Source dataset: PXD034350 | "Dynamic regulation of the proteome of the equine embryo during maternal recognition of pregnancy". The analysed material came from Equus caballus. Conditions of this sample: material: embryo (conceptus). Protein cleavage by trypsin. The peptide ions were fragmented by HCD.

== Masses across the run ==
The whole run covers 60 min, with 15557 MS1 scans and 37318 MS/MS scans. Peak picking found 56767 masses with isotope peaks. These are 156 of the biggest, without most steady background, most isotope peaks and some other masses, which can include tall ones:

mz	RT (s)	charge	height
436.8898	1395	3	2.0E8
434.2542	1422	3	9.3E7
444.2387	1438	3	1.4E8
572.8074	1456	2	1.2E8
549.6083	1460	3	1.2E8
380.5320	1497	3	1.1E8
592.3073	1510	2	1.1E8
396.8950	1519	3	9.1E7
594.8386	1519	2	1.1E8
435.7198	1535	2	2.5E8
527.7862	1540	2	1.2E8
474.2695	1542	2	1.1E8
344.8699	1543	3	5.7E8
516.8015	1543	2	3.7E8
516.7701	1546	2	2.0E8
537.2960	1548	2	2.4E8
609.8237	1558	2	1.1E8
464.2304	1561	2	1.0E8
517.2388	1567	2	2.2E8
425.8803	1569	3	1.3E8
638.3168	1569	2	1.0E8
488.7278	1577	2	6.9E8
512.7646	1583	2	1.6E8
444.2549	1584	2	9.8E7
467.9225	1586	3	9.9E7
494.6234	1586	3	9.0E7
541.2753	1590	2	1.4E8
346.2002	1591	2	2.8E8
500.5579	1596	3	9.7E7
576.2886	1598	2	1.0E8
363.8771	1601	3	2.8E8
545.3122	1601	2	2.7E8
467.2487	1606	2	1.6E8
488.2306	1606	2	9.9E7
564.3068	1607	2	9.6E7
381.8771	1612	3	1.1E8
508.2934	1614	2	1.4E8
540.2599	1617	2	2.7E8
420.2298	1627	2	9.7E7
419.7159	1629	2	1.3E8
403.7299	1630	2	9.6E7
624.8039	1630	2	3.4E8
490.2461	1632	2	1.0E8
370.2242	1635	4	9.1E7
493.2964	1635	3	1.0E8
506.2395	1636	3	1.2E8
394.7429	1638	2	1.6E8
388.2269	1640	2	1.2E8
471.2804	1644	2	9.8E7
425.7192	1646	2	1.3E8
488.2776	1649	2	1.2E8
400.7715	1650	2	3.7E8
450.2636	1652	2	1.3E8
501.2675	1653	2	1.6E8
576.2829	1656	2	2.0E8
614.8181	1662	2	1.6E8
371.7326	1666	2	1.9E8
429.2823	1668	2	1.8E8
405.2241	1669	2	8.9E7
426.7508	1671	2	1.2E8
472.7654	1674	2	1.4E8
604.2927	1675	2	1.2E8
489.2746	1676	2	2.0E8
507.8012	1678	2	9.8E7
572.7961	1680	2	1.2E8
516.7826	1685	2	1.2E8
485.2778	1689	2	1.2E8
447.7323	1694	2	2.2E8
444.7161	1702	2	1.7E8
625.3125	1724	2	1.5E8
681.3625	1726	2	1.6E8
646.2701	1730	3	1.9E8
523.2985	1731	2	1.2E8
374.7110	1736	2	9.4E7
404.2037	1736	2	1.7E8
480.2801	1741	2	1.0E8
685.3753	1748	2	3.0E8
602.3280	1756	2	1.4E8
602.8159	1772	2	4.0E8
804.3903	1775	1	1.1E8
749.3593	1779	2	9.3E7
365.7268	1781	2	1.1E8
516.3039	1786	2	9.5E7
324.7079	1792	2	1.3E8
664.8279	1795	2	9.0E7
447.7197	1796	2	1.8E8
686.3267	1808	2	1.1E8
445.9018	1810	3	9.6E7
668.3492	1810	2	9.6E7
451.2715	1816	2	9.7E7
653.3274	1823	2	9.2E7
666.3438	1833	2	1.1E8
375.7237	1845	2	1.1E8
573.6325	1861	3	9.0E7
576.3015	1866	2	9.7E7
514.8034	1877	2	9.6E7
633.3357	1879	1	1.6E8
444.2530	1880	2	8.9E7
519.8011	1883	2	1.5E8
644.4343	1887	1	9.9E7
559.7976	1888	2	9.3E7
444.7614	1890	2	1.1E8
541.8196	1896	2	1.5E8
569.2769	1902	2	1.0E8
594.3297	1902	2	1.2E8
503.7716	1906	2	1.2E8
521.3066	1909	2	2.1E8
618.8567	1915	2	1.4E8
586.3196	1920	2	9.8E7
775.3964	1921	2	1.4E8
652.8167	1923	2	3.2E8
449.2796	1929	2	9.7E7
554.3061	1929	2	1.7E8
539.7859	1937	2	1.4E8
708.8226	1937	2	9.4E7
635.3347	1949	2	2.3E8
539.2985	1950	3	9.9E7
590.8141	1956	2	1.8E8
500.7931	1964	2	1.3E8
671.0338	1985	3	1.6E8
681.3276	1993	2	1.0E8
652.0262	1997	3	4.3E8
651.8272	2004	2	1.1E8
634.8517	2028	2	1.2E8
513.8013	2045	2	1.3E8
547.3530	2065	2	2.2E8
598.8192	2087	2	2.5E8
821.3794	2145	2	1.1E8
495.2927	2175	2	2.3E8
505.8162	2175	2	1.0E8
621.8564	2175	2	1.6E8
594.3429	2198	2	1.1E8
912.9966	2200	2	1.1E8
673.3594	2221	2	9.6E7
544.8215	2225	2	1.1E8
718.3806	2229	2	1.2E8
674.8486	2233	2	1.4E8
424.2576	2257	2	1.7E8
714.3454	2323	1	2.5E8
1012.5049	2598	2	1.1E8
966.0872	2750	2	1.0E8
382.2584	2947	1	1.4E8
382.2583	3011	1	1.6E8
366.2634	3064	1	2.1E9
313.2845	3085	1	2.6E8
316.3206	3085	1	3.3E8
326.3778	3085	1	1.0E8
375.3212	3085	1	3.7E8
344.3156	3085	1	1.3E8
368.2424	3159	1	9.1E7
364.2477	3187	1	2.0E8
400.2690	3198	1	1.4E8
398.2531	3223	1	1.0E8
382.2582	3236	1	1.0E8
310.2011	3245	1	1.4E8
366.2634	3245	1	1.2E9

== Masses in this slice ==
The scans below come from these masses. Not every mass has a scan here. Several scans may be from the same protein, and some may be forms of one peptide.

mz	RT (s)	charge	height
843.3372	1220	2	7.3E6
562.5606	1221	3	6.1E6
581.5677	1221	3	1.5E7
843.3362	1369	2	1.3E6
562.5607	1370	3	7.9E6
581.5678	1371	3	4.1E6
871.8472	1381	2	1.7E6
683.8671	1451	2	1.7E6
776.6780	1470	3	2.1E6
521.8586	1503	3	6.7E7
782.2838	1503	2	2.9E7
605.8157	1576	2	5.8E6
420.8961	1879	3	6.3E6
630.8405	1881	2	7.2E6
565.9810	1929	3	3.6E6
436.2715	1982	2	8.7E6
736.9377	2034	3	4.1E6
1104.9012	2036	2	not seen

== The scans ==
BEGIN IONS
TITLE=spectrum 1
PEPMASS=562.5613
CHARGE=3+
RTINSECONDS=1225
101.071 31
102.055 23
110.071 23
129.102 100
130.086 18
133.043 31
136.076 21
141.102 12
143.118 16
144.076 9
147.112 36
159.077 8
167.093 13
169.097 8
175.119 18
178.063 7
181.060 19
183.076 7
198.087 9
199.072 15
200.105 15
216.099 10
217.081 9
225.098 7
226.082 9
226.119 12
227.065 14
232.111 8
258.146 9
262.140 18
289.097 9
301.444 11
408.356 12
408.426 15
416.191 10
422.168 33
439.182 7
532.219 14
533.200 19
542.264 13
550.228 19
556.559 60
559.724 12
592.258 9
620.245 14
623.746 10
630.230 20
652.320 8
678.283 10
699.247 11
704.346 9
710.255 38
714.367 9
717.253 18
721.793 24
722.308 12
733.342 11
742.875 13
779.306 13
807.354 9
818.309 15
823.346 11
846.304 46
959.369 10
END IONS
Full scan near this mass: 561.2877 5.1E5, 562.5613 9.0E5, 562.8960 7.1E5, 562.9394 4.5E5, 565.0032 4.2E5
Plausible peptides:
* QDSC[Carbamidomethyl]RSELC[Carbamidomethyl]QC[Carbamidomethyl]DK [firm]
Assignments:
ion	m/z
y1	147.112
y2	262.140
y3	422.168
y4	550.228
y5	710.255
y6	823.346
y10²⁺	678.283
y11²⁺	721.793
y12²⁺	779.306
y1-H2O	129.102
y1-NH3	130.086
y4-H2O	532.219
y4-NH3	533.200
b2-H2O	226.082
b2-NH3	227.065
b5-NH3	630.230
b6-NH3	717.253
b7-NH3	846.304
b9-H2O²⁺	559.724
b10-H2O²⁺	623.746
a1	101.071
a2	216.099
precursor-H2O³⁺	556.559
internal SE-H2O	199.072
internal SE	217.081
internal C[Carbamidomethyl]Q	289.097
imm. E	102.055
imm. C(cam)	133.043

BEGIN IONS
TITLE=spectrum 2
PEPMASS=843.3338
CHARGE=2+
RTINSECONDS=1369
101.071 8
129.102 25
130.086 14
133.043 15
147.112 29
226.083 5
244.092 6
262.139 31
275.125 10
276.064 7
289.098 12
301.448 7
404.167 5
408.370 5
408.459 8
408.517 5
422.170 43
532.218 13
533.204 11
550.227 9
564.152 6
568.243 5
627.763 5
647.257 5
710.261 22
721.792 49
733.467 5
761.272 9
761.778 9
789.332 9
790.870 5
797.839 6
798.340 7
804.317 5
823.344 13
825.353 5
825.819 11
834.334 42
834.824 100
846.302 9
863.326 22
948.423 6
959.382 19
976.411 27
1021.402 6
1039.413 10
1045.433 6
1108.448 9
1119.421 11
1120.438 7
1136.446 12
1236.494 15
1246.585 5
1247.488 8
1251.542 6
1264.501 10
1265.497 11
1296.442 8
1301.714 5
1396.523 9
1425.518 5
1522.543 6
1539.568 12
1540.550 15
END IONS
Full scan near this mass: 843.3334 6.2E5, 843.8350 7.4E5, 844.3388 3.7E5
Same neutral mass as scan 1, in a different charge state, but 2 min later. Recurring here: scan 1's y1, y2, y3, y4, y5, y6 and y11²⁺.
Plausible peptides:
* QDSC[Carbamidomethyl]RSELC[Carbamidomethyl]QC[Carbamidomethyl]DK [firm]
Assignments:
ion	m/z
y1	147.112
y2	262.139
y3	422.170
y4	550.227
y5	710.261
y6	823.344
y8	1039.413
y11²⁺	721.792
b2	244.092
b5	647.257
b7	863.326
b8	976.411
b9	1136.446
b10	1264.501
b12	1539.568
y1-H2O	129.102
y1-NH3	130.086
y4-H2O	532.218
y4-NH3	533.204
y8-H2O	1021.402
b2-H2O	226.083
b7-NH3	846.302
b8-NH3	959.382
b9-NH3	1119.421
b10-NH3	1247.488
b12-NH3	1522.543
b12-H2O²⁺	761.272
b12-NH3²⁺	761.778
a1	101.071
a8	948.423
a9	1108.448
precursor-H2O²⁺	834.334
precursor-NH3²⁺	834.824
internal C[Carbamidomethyl]D	276.064
internal C[Carbamidomethyl]Q	289.098
internal SC[Carbamidomethyl]R	404.167
internal C[Carbamidomethyl]QC[Carbamidomethyl]D	564.152
imm. C(cam)	133.043
b10+i	1265.497

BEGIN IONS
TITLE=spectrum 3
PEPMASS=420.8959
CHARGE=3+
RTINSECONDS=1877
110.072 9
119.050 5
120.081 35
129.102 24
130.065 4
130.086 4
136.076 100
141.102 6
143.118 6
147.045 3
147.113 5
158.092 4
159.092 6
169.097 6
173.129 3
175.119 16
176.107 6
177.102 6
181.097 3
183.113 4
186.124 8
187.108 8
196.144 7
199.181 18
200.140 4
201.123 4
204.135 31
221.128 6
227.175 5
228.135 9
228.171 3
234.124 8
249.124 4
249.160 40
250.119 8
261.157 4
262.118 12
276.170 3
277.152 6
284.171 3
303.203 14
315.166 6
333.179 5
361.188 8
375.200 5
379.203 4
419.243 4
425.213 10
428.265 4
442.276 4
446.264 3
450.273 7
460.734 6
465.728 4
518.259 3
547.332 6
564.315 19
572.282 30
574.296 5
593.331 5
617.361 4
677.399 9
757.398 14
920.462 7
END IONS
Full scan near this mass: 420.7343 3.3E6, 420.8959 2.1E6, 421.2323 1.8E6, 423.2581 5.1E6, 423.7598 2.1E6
Plausible peptides:
* LLNYK[Carbamidomethyl]FSYR [good]
Assignments:
ion	m/z
y1	175.119
y3	425.213
y4	572.282
y5	757.398
y5²⁺	379.203
y6	920.462
y6²⁺	460.734
y8²⁺	574.296
b2	227.175
y1-NH3	158.092
a2	199.181
internal LN-CO	200.140
internal LN	228.135
imm. F	120.081
imm. Y	136.076

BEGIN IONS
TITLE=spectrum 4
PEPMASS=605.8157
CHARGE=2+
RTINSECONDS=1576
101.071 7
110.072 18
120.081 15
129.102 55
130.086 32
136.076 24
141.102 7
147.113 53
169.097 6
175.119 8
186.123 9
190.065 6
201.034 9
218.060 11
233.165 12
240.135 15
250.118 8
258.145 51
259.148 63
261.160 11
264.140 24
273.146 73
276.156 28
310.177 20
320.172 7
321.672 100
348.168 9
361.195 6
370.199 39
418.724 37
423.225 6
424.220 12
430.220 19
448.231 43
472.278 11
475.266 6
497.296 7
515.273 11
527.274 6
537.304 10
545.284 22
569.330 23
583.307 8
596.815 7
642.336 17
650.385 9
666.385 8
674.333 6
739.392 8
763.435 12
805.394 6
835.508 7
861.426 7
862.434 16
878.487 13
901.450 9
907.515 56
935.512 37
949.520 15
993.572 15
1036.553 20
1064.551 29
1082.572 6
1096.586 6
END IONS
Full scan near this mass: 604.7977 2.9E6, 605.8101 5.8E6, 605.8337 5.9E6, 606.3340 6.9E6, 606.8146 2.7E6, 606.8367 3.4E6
Plausible peptides:
* GC[Carbamidomethyl]GTK[Carbamidomethyl]LLNYK [good]
Assignments:
ion	m/z
y1	147.113
y2	310.177
y3	424.220
y4	537.304
y5	650.385
y6	835.508
y8	993.572
y8²⁺	497.296
b2	218.060
b6	674.333
b8	901.450
y1-H2O	129.102
y1-NH3	130.086
a2	190.065
precursor-H2O²⁺	596.815
imm. Y	136.076

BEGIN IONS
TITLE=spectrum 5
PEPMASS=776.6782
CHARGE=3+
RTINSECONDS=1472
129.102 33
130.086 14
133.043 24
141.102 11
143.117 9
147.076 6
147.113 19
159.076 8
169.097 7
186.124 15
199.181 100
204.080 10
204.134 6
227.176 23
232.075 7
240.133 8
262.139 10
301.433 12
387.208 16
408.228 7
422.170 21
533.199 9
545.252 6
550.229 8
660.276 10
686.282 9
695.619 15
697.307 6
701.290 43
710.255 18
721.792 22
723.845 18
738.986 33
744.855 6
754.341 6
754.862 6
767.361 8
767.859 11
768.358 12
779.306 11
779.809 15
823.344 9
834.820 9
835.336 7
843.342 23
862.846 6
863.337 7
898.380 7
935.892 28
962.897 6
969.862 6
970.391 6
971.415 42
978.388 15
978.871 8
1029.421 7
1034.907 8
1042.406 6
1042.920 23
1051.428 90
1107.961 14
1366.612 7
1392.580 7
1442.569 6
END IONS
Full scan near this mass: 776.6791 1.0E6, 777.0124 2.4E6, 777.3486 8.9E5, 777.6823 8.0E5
Against scan 1, this peptide measures about 642.35 Da heavier. Shared peaks include scan 1's y1, y2, y3, y4, y5, y6, y11²⁺ and y12²⁺.
Plausible peptides:
* IIC[Carbamidomethyl]AK[Carbamidomethyl]QDSC[Carbamidomethyl]RSELC[Carbamidomethyl]QC[Carbamidomethyl]DK [good]
Assignments:
ion	m/z
y1	147.113
y2	262.139
y3	422.170
y4	550.229
y5	710.255
y6	823.344
y11	1442.569
y11²⁺	721.792
y12²⁺	779.306
y13²⁺	843.342
y14²⁺	935.892
y15²⁺	971.415
y16²⁺	1051.428
y16³⁺	701.290
y17²⁺	1107.961
y17³⁺	738.986
b2	227.176
b3	387.208
y1-H2O	129.102
y1-NH3	130.086
y4-NH3	533.199
y13-NH3²⁺	834.820
y15-NH3²⁺	962.897
y16-NH3²⁺	1042.920
a2	199.181
internal C[Carbamidomethyl]A-CO	204.080
internal C[Carbamidomethyl]A	232.075
internal C[Carbamidomethyl]AK[Carbamidomethyl]Q	545.252
imm. C(cam)	133.043
y12²⁺+i	779.809

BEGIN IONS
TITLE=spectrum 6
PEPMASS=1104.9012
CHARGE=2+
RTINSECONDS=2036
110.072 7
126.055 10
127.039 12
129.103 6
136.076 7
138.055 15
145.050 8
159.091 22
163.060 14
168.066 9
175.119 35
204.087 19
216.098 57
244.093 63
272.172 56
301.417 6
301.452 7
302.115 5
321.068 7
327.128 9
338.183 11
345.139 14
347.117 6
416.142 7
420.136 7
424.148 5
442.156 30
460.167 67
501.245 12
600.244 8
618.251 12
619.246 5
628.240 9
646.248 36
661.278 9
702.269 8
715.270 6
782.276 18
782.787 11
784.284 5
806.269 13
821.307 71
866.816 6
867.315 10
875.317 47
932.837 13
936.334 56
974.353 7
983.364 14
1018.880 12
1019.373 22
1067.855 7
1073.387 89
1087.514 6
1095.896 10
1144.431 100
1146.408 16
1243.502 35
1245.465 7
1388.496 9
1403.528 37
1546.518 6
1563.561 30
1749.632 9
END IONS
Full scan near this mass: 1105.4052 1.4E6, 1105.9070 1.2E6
Plausible peptides:
* [Carbamidomethyl]-DATDWC[Carbamidomethyl]C[Carbamidomethyl]VAHDC[Carbamidomethyl]C[Carbamidomethyl]YYR [fair]
* D[Carbamidomethyl]ATDWC[Carbamidomethyl]C[Carbamidomethyl]VAHDC[Carbamidomethyl]C[Carbamidomethyl]YYR [speculative]
Same sequence; the site is what is uncertain.
Assignments under the best match:
ion	m/z
y1	175.119
y2	338.183
y3	501.245
y4	661.278
y5	821.307
y6	936.334
y7	1073.387
y8	1144.431
y9	1243.502
y10	1403.528
y10²⁺	702.269
y11	1563.561
y11²⁺	782.276
y12	1749.632
y12²⁺	875.317
y13²⁺	932.837
y14²⁺	983.364
y15²⁺	1018.880
b2	244.093
b3	345.139
b4	460.167
b5	646.248
b6	806.269
b11	1388.496
y11-NH3	1546.518
y12-NH3²⁺	866.816
y14-H2O²⁺	974.353
b3-H2O	327.128
b4-H2O	442.156
b5-H2O	628.240
a2	216.098
a5	618.251
precursor-H2O²⁺	1095.896
internal DW	302.115
internal C[Carbamidomethyl]C[Carbamidomethyl]	321.068
internal WC[Carbamidomethyl]	347.117
internal C[Carbamidomethyl]C[Carbamidomethyl]V	420.136
imm. H	110.072
imm. Y	136.076
imm. W	159.091
y12-NH3²⁺+i	867.315
y15²⁺+i	1019.373

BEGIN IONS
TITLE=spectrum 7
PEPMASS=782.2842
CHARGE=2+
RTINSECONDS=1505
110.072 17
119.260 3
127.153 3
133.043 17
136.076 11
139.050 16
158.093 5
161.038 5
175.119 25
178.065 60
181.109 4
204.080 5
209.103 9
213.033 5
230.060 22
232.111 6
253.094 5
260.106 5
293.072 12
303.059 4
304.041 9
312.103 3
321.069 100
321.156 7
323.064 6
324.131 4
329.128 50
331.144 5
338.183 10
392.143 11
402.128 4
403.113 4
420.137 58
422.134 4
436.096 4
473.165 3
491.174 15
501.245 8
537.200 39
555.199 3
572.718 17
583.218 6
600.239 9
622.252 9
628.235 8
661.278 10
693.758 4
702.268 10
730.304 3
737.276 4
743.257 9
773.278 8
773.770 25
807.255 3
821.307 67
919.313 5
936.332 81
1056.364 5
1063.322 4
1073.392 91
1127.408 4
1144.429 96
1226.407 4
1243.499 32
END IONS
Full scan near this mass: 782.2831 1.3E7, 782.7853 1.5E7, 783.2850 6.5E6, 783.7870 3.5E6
Plausible peptides:
* C[Carbamidomethyl]C[Carbamidomethyl]VAHDC[Carbamidomethyl]C[Carbamidomethyl]YYR [firm]
Assignments:
ion	m/z
y1	175.119
y2	338.183
y3	501.245
y4	661.278
y5	821.307
y6	936.332
y7	1073.392
y7²⁺	537.200
y8	1144.429
y8²⁺	572.718
y9	1243.499
y9²⁺	622.252
y10²⁺	702.268
b2	321.069
b3	420.137
b4	491.174
b5	628.235
b6	743.257
b8	1063.322
y1-NH3	158.093
y2-NH3	321.156
y6-NH3	919.313
y7-NH3	1056.364
y8-NH3	1127.408
y10-NH3²⁺	693.758
b2-H2O	303.059
b3-H2O	402.128
b4-H2O	473.165
a1	133.043
a2	293.072
a3	392.143
a5	600.239
precursor-H2O²⁺	773.278
precursor-NH3²⁺	773.770
internal AH-CO	181.109
internal AH	209.103
internal C[Carbamidomethyl]V-CO	232.111
internal HD	253.094
internal C[Carbamidomethyl]V	260.106
internal AHD	324.131
internal C[Carbamidomethyl]VA	331.144
internal DC[Carbamidomethyl]C[Carbamidomethyl]	436.096
imm. H	110.072
imm. Y	136.076

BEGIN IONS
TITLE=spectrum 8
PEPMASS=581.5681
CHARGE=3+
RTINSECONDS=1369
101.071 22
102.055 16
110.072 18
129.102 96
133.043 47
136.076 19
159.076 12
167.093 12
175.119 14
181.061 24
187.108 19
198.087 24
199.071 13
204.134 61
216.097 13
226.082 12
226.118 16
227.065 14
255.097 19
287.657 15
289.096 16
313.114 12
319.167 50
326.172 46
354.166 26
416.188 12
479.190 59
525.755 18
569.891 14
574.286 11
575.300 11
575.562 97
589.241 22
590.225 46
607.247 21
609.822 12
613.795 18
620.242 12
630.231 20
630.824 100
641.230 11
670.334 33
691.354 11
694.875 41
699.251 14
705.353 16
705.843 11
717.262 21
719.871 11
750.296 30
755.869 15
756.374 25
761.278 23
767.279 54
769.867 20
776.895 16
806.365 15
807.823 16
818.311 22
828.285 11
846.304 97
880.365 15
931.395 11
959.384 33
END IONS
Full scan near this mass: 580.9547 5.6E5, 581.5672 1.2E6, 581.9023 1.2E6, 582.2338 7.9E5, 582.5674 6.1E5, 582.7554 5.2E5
Compared with scan 1, the neutral mass is about 57.02 Da heavier. Shifted by that mass: scan 1's y1 to 204.134, y2 to 319.167, y3 to 479.190, y4 to 607.247, y5 to 767.279.
Plausible peptides:
* QDSC[Carbamidomethyl]RSELC[Carbamidomethyl]QC[Carbamidomethyl]DK[Carbamidomethyl] [fair]
* QDSC[Carbamidomethyl]RSELC[Carbamidomethyl]QC[Carbamidomethyl]D[Carbamidomethyl]K [speculative]
Same sequence; the site is what is uncertain.
Assignments under the best match:
ion	m/z
y1	204.134
y2	319.167
y3	479.190
y4	607.247
y5	767.279
y6	880.365
y11²⁺	750.296
y12²⁺	807.823
y1-NH3	187.108
y4-H2O	589.241
y4-NH3	590.225
b2-H2O	226.082
b2-NH3	227.065
b3-H2O	313.114
b5-NH3	630.231
b6-NH3	717.262
b7-NH3	846.304
b8-NH3	959.384
b12-H2O²⁺	761.278
a1	101.071
a2	216.097
precursor-H2O³⁺	575.562
internal C[Carbamidomethyl]Q	289.096
imm. E	102.055
imm. C(cam)	133.043

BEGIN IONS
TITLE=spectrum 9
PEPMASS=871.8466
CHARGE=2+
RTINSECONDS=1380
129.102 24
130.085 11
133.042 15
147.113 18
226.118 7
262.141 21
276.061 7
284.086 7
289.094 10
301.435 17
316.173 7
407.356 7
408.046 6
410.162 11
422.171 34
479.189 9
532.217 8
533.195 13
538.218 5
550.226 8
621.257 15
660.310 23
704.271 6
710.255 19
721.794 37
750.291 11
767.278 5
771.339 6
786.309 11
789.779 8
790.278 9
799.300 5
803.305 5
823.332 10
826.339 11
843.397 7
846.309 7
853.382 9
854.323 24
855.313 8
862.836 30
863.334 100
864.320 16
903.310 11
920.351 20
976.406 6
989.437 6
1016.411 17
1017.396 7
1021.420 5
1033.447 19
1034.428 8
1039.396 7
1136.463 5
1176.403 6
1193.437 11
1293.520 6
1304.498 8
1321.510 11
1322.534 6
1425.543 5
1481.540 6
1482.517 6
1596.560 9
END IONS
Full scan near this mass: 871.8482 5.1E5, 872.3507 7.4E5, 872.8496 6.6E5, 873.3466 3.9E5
Against scan 1, the neutral mass is about 57.02 Da heavier. Shared peaks include that scan's y1, y2, y3, y4, y5, y6 and y11²⁺.
Plausible peptides:
* QD[Carbamidomethyl]SC[Carbamidomethyl]RSELC[Carbamidomethyl]QC[Carbamidomethyl]DK [tentative]
* [Carbamidomethyl]-QDSC[Carbamidomethyl]RSELC[Carbamidomethyl]QC[Carbamidomethyl]DK [speculative]
Same sequence; the site is what is uncertain.
Assignments under the best match:
ion	m/z
y1	147.113
y2	262.141
y3	422.171
y4	550.226
y5	710.255
y6	823.332
y11²⁺	721.794
b5	704.271
b7	920.351
b8	1033.447
b10	1321.510
b11	1481.540
b12	1596.560
y1-H2O	129.102
y1-NH3	130.085
y4-H2O	532.217
y4-NH3	533.195
y8-H2O	1021.420
y11-NH3	1425.543
y12-NH3²⁺	799.300
b2-NH3	284.086
b7-NH3	903.310
b8-NH3	1016.411
b10-NH3	1304.498
b12-H2O²⁺	789.779
b12-NH3²⁺	790.278
a10	1293.520
precursor-H2O²⁺	862.836
precursor-NH3²⁺	863.334
internal C[Carbamidomethyl]D	276.061
internal C[Carbamidomethyl]Q	289.094
imm. C(cam)	133.042

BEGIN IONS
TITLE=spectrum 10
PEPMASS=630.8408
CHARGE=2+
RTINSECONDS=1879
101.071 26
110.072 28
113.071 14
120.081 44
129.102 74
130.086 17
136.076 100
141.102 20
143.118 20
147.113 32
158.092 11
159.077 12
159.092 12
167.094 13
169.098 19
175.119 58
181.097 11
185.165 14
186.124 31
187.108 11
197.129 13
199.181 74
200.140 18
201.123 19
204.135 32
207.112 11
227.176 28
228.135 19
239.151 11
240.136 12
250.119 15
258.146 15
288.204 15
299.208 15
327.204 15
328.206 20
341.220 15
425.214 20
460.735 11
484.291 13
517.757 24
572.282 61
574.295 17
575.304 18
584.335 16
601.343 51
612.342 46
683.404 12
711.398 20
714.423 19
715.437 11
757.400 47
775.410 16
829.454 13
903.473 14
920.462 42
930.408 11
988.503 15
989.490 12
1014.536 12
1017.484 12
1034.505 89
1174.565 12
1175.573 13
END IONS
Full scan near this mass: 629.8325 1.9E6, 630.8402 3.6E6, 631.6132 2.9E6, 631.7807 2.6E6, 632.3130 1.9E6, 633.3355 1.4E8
Same neutral mass as scan 3, at another charge and at about the same time. Recurring here: scan 3's b2, y1, y3, y4, y5, y6, y6²⁺ and y8²⁺.
Plausible peptides:
* LLNYK[Carbamidomethyl]FSYR [good]
Assignments:
ion	m/z
y1	175.119
y3	425.214
y4	572.282
y5	757.400
y6	920.462
y6²⁺	460.735
y7	1034.505
y7²⁺	517.757
y8²⁺	574.295
b2	227.176
b3	341.220
y1-NH3	158.092
y7-NH3	1017.484
a2	199.181
internal LN-CO	200.140
internal LN	228.135
imm. F	120.081
imm. Y	136.076

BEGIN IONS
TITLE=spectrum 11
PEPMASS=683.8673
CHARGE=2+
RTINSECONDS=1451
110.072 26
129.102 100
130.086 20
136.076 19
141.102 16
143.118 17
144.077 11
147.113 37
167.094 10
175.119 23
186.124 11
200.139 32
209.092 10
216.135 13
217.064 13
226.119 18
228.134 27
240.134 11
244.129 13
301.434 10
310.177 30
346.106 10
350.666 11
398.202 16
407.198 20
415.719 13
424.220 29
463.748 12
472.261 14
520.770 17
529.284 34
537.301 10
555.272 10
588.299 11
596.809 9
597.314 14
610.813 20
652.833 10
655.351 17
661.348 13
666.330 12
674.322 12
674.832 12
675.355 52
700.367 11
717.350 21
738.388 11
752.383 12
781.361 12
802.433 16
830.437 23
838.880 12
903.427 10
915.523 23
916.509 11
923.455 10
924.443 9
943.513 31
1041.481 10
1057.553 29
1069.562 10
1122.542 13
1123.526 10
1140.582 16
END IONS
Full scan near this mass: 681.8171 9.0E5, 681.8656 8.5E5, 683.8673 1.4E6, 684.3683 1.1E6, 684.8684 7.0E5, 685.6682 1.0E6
Compared with scan 4, this peptide measures about 156.10 Da heavier. Recurring here: that scan's y1, y2, y3 and y4. Moved by the same mass: scan 4's b6 to 830.437 (b7 here), b8 to 1057.553 (b9 here).
Plausible peptides:
* [Carbamidomethyl]-RGC[Carbamidomethyl]GTKLLNYK [tentative]
* RGC[Carbamidomethyl]GTK[Carbamidomethyl]LLNYK [speculative]
Same sequence; the site is what is uncertain.
Assignments under the best match:
ion	m/z
y1	147.113
y2	310.177
y3	424.220
y4	537.301
b6	717.350
b7	830.437
b7²⁺	415.719
b8	943.513
b8²⁺	472.261
b9	1057.553
b9²⁺	529.284
b10²⁺	610.813
y1-H2O	129.102
y1-NH3	130.086
y3-NH3	407.198
b6-NH3²⁺	350.666
b8-NH3²⁺	463.748
b9-NH3²⁺	520.770
a7	802.433
a8	915.523
precursor-NH3²⁺	675.355
imm. Y	136.076

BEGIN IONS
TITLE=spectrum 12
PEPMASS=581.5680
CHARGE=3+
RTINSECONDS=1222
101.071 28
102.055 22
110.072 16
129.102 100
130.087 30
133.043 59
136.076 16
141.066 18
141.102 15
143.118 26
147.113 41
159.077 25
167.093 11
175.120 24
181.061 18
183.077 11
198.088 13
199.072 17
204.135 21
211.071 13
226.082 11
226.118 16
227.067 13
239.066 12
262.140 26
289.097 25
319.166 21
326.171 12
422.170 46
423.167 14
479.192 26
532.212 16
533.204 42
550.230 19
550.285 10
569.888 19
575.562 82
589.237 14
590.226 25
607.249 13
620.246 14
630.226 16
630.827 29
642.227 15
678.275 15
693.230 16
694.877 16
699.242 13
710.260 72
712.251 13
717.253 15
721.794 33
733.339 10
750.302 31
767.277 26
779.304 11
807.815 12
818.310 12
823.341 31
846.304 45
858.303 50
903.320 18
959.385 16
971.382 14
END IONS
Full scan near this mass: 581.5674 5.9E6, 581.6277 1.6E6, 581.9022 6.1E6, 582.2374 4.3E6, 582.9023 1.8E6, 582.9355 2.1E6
Compared with scan 1, the neutral mass is about 57.02 Da heavier. Recurring here: that scan's y1, y2, y3, y4, y5 and y6. Shifted by that mass, divided by the ion's charge: that scan's y11²⁺ to 750.302, y12²⁺ to 807.815.
Plausible peptides:
* QDSC[Carbamidomethyl]RSE[Carbamidomethyl]LC[Carbamidomethyl]QC[Carbamidomethyl]DK [fair]
Assignments:
ion	m/z
y1	147.113
y2	262.140
y3	422.170
y4	550.230
y5	710.260
y6	823.341
y11²⁺	750.302
y12²⁺	807.815
y1-H2O	129.102
y1-NH3	130.087
y4-H2O	532.212
y4-NH3	533.204
y5-NH3	693.230
b2-H2O	226.082
b2-NH3	227.067
b5-NH3	630.226
b6-NH3	717.253
b7-NH3	903.320
a1	101.071
precursor-H2O³⁺	575.562
imm. C(cam)	133.043

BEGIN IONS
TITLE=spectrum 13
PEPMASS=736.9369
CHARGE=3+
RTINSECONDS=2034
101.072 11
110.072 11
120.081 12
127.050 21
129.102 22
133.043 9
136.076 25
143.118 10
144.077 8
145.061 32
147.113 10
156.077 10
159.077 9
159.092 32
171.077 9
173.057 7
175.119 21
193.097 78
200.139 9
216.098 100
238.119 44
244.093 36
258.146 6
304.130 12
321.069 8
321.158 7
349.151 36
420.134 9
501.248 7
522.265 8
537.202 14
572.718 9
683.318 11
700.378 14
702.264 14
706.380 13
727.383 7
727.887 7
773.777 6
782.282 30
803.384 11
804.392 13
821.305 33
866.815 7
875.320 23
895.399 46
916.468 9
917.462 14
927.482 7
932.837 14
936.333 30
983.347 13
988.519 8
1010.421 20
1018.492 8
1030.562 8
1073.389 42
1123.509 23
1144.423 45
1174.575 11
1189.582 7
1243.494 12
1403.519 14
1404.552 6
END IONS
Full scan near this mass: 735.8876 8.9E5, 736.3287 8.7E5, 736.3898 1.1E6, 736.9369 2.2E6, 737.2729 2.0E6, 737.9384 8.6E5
Against scan 7, this peptide measures about 645.24 Da heavier. Recurring here: that scan's y5, y6, y7, y7²⁺, y8, y8²⁺, y9 and y10²⁺.
Plausible peptides:
* [Carbamidomethyl]-DATDWC[Carbamidomethyl]C[Carbamidomethyl]VAHDC[Carbamidomethyl]C[Carbamidomethyl]YYR [tentative]
* D[Carbamidomethyl]ATDWC[Carbamidomethyl]C[Carbamidomethyl]VAHDC[Carbamidomethyl]C[Carbamidomethyl]YYR [speculative]
Same sequence; the site is what is uncertain.
Assignments under the best match:
ion	m/z
y1	175.119
y3	501.248
y5	821.305
y6	936.333
y7	1073.389
y7²⁺	537.202
y8	1144.423
y8²⁺	572.718
y9	1243.494
y10	1403.519
y10²⁺	702.264
y11²⁺	782.282
y12²⁺	875.320
y13²⁺	932.837
y14²⁺	983.347
b1	173.057
b2	244.093
y2-NH3	321.158
y11-NH3²⁺	773.777
y12-NH3²⁺	866.815
a1	145.061
a2	216.098
internal C[Carbamidomethyl]C[Carbamidomethyl]	321.069
internal C[Carbamidomethyl]C[Carbamidomethyl]V	420.134
imm. H	110.072
imm. C(cam)	133.043
imm. Y	136.076
imm. W	159.092

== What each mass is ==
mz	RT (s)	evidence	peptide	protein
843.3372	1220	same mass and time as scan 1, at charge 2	QDSC[Carbamidomethyl]RSELC[Carbamidomethyl]QC[Carbamidomethyl]DK	PLA2G2A
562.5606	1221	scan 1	QDSC[Carbamidomethyl]RSELC[Carbamidomethyl]QC[Carbamidomethyl]DK	PLA2G2A
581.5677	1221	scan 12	QDSC[Carbamidomethyl]RSE[Carbamidomethyl]LC[Carbamidomethyl]QC[Carbamidomethyl]DK (uncertain)	PLA2G2A, if the peptide is right
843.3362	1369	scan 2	QDSC[Carbamidomethyl]RSELC[Carbamidomethyl]QC[Carbamidomethyl]DK	PLA2G2A
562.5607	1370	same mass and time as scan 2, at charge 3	QDSC[Carbamidomethyl]RSELC[Carbamidomethyl]QC[Carbamidomethyl]DK	PLA2G2A
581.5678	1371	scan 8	QDSC[Carbamidomethyl]RSELC[Carbamidomethyl]QC[Carbamidomethyl]DK[Carbamidomethyl] (uncertain)	PLA2G2A, if the peptide is right
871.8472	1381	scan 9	QD[Carbamidomethyl]SC[Carbamidomethyl]RSELC[Carbamidomethyl]QC[Carbamidomethyl]DK (uncertain)	PLA2G2A, if the peptide is right
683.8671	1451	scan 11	[Carbamidomethyl]-RGC[Carbamidomethyl]GTKLLNYK (uncertain)	PLA2G2A, if the peptide is right
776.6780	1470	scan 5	IIC[Carbamidomethyl]AK[Carbamidomethyl]QDSC[Carbamidomethyl]RSELC[Carbamidomethyl]QC[Carbamidomethyl]DK	PLA2G2A
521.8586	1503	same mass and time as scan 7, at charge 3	C[Carbamidomethyl]C[Carbamidomethyl]VAHDC[Carbamidomethyl]C[Carbamidomethyl]YYR	PLA2G2A
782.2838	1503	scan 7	C[Carbamidomethyl]C[Carbamidomethyl]VAHDC[Carbamidomethyl]C[Carbamidomethyl]YYR	PLA2G2A
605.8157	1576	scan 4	GC[Carbamidomethyl]GTK[Carbamidomethyl]LLNYK	PLA2G2A
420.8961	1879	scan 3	LLNYK[Carbamidomethyl]FSYR	PLA2G2A
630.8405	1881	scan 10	LLNYK[Carbamidomethyl]FSYR	PLA2G2A
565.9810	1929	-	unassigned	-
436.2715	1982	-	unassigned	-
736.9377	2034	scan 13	[Carbamidomethyl]-DATDWC[Carbamidomethyl]C[Carbamidomethyl]VAHDC[Carbamidomethyl]C[Carbamidomethyl]YYR (site uncertain)	PLA2G2A
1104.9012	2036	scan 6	[Carbamidomethyl]-DATDWC[Carbamidomethyl]C[Carbamidomethyl]VAHDC[Carbamidomethyl]C[Carbamidomethyl]YYR (site uncertain)	PLA2G2A

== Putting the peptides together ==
- Scans 1, 2, 3, 4, 5, 6, 7, 10 and 13: 6 peptides of Phospholipase A2 (PLA2G2A, A0A9L0RFD9). These scans cover residues 154-169, 174-187 and 191-208 of its 240 residues. Scans 8, 9, 11 and 12 may belong here too.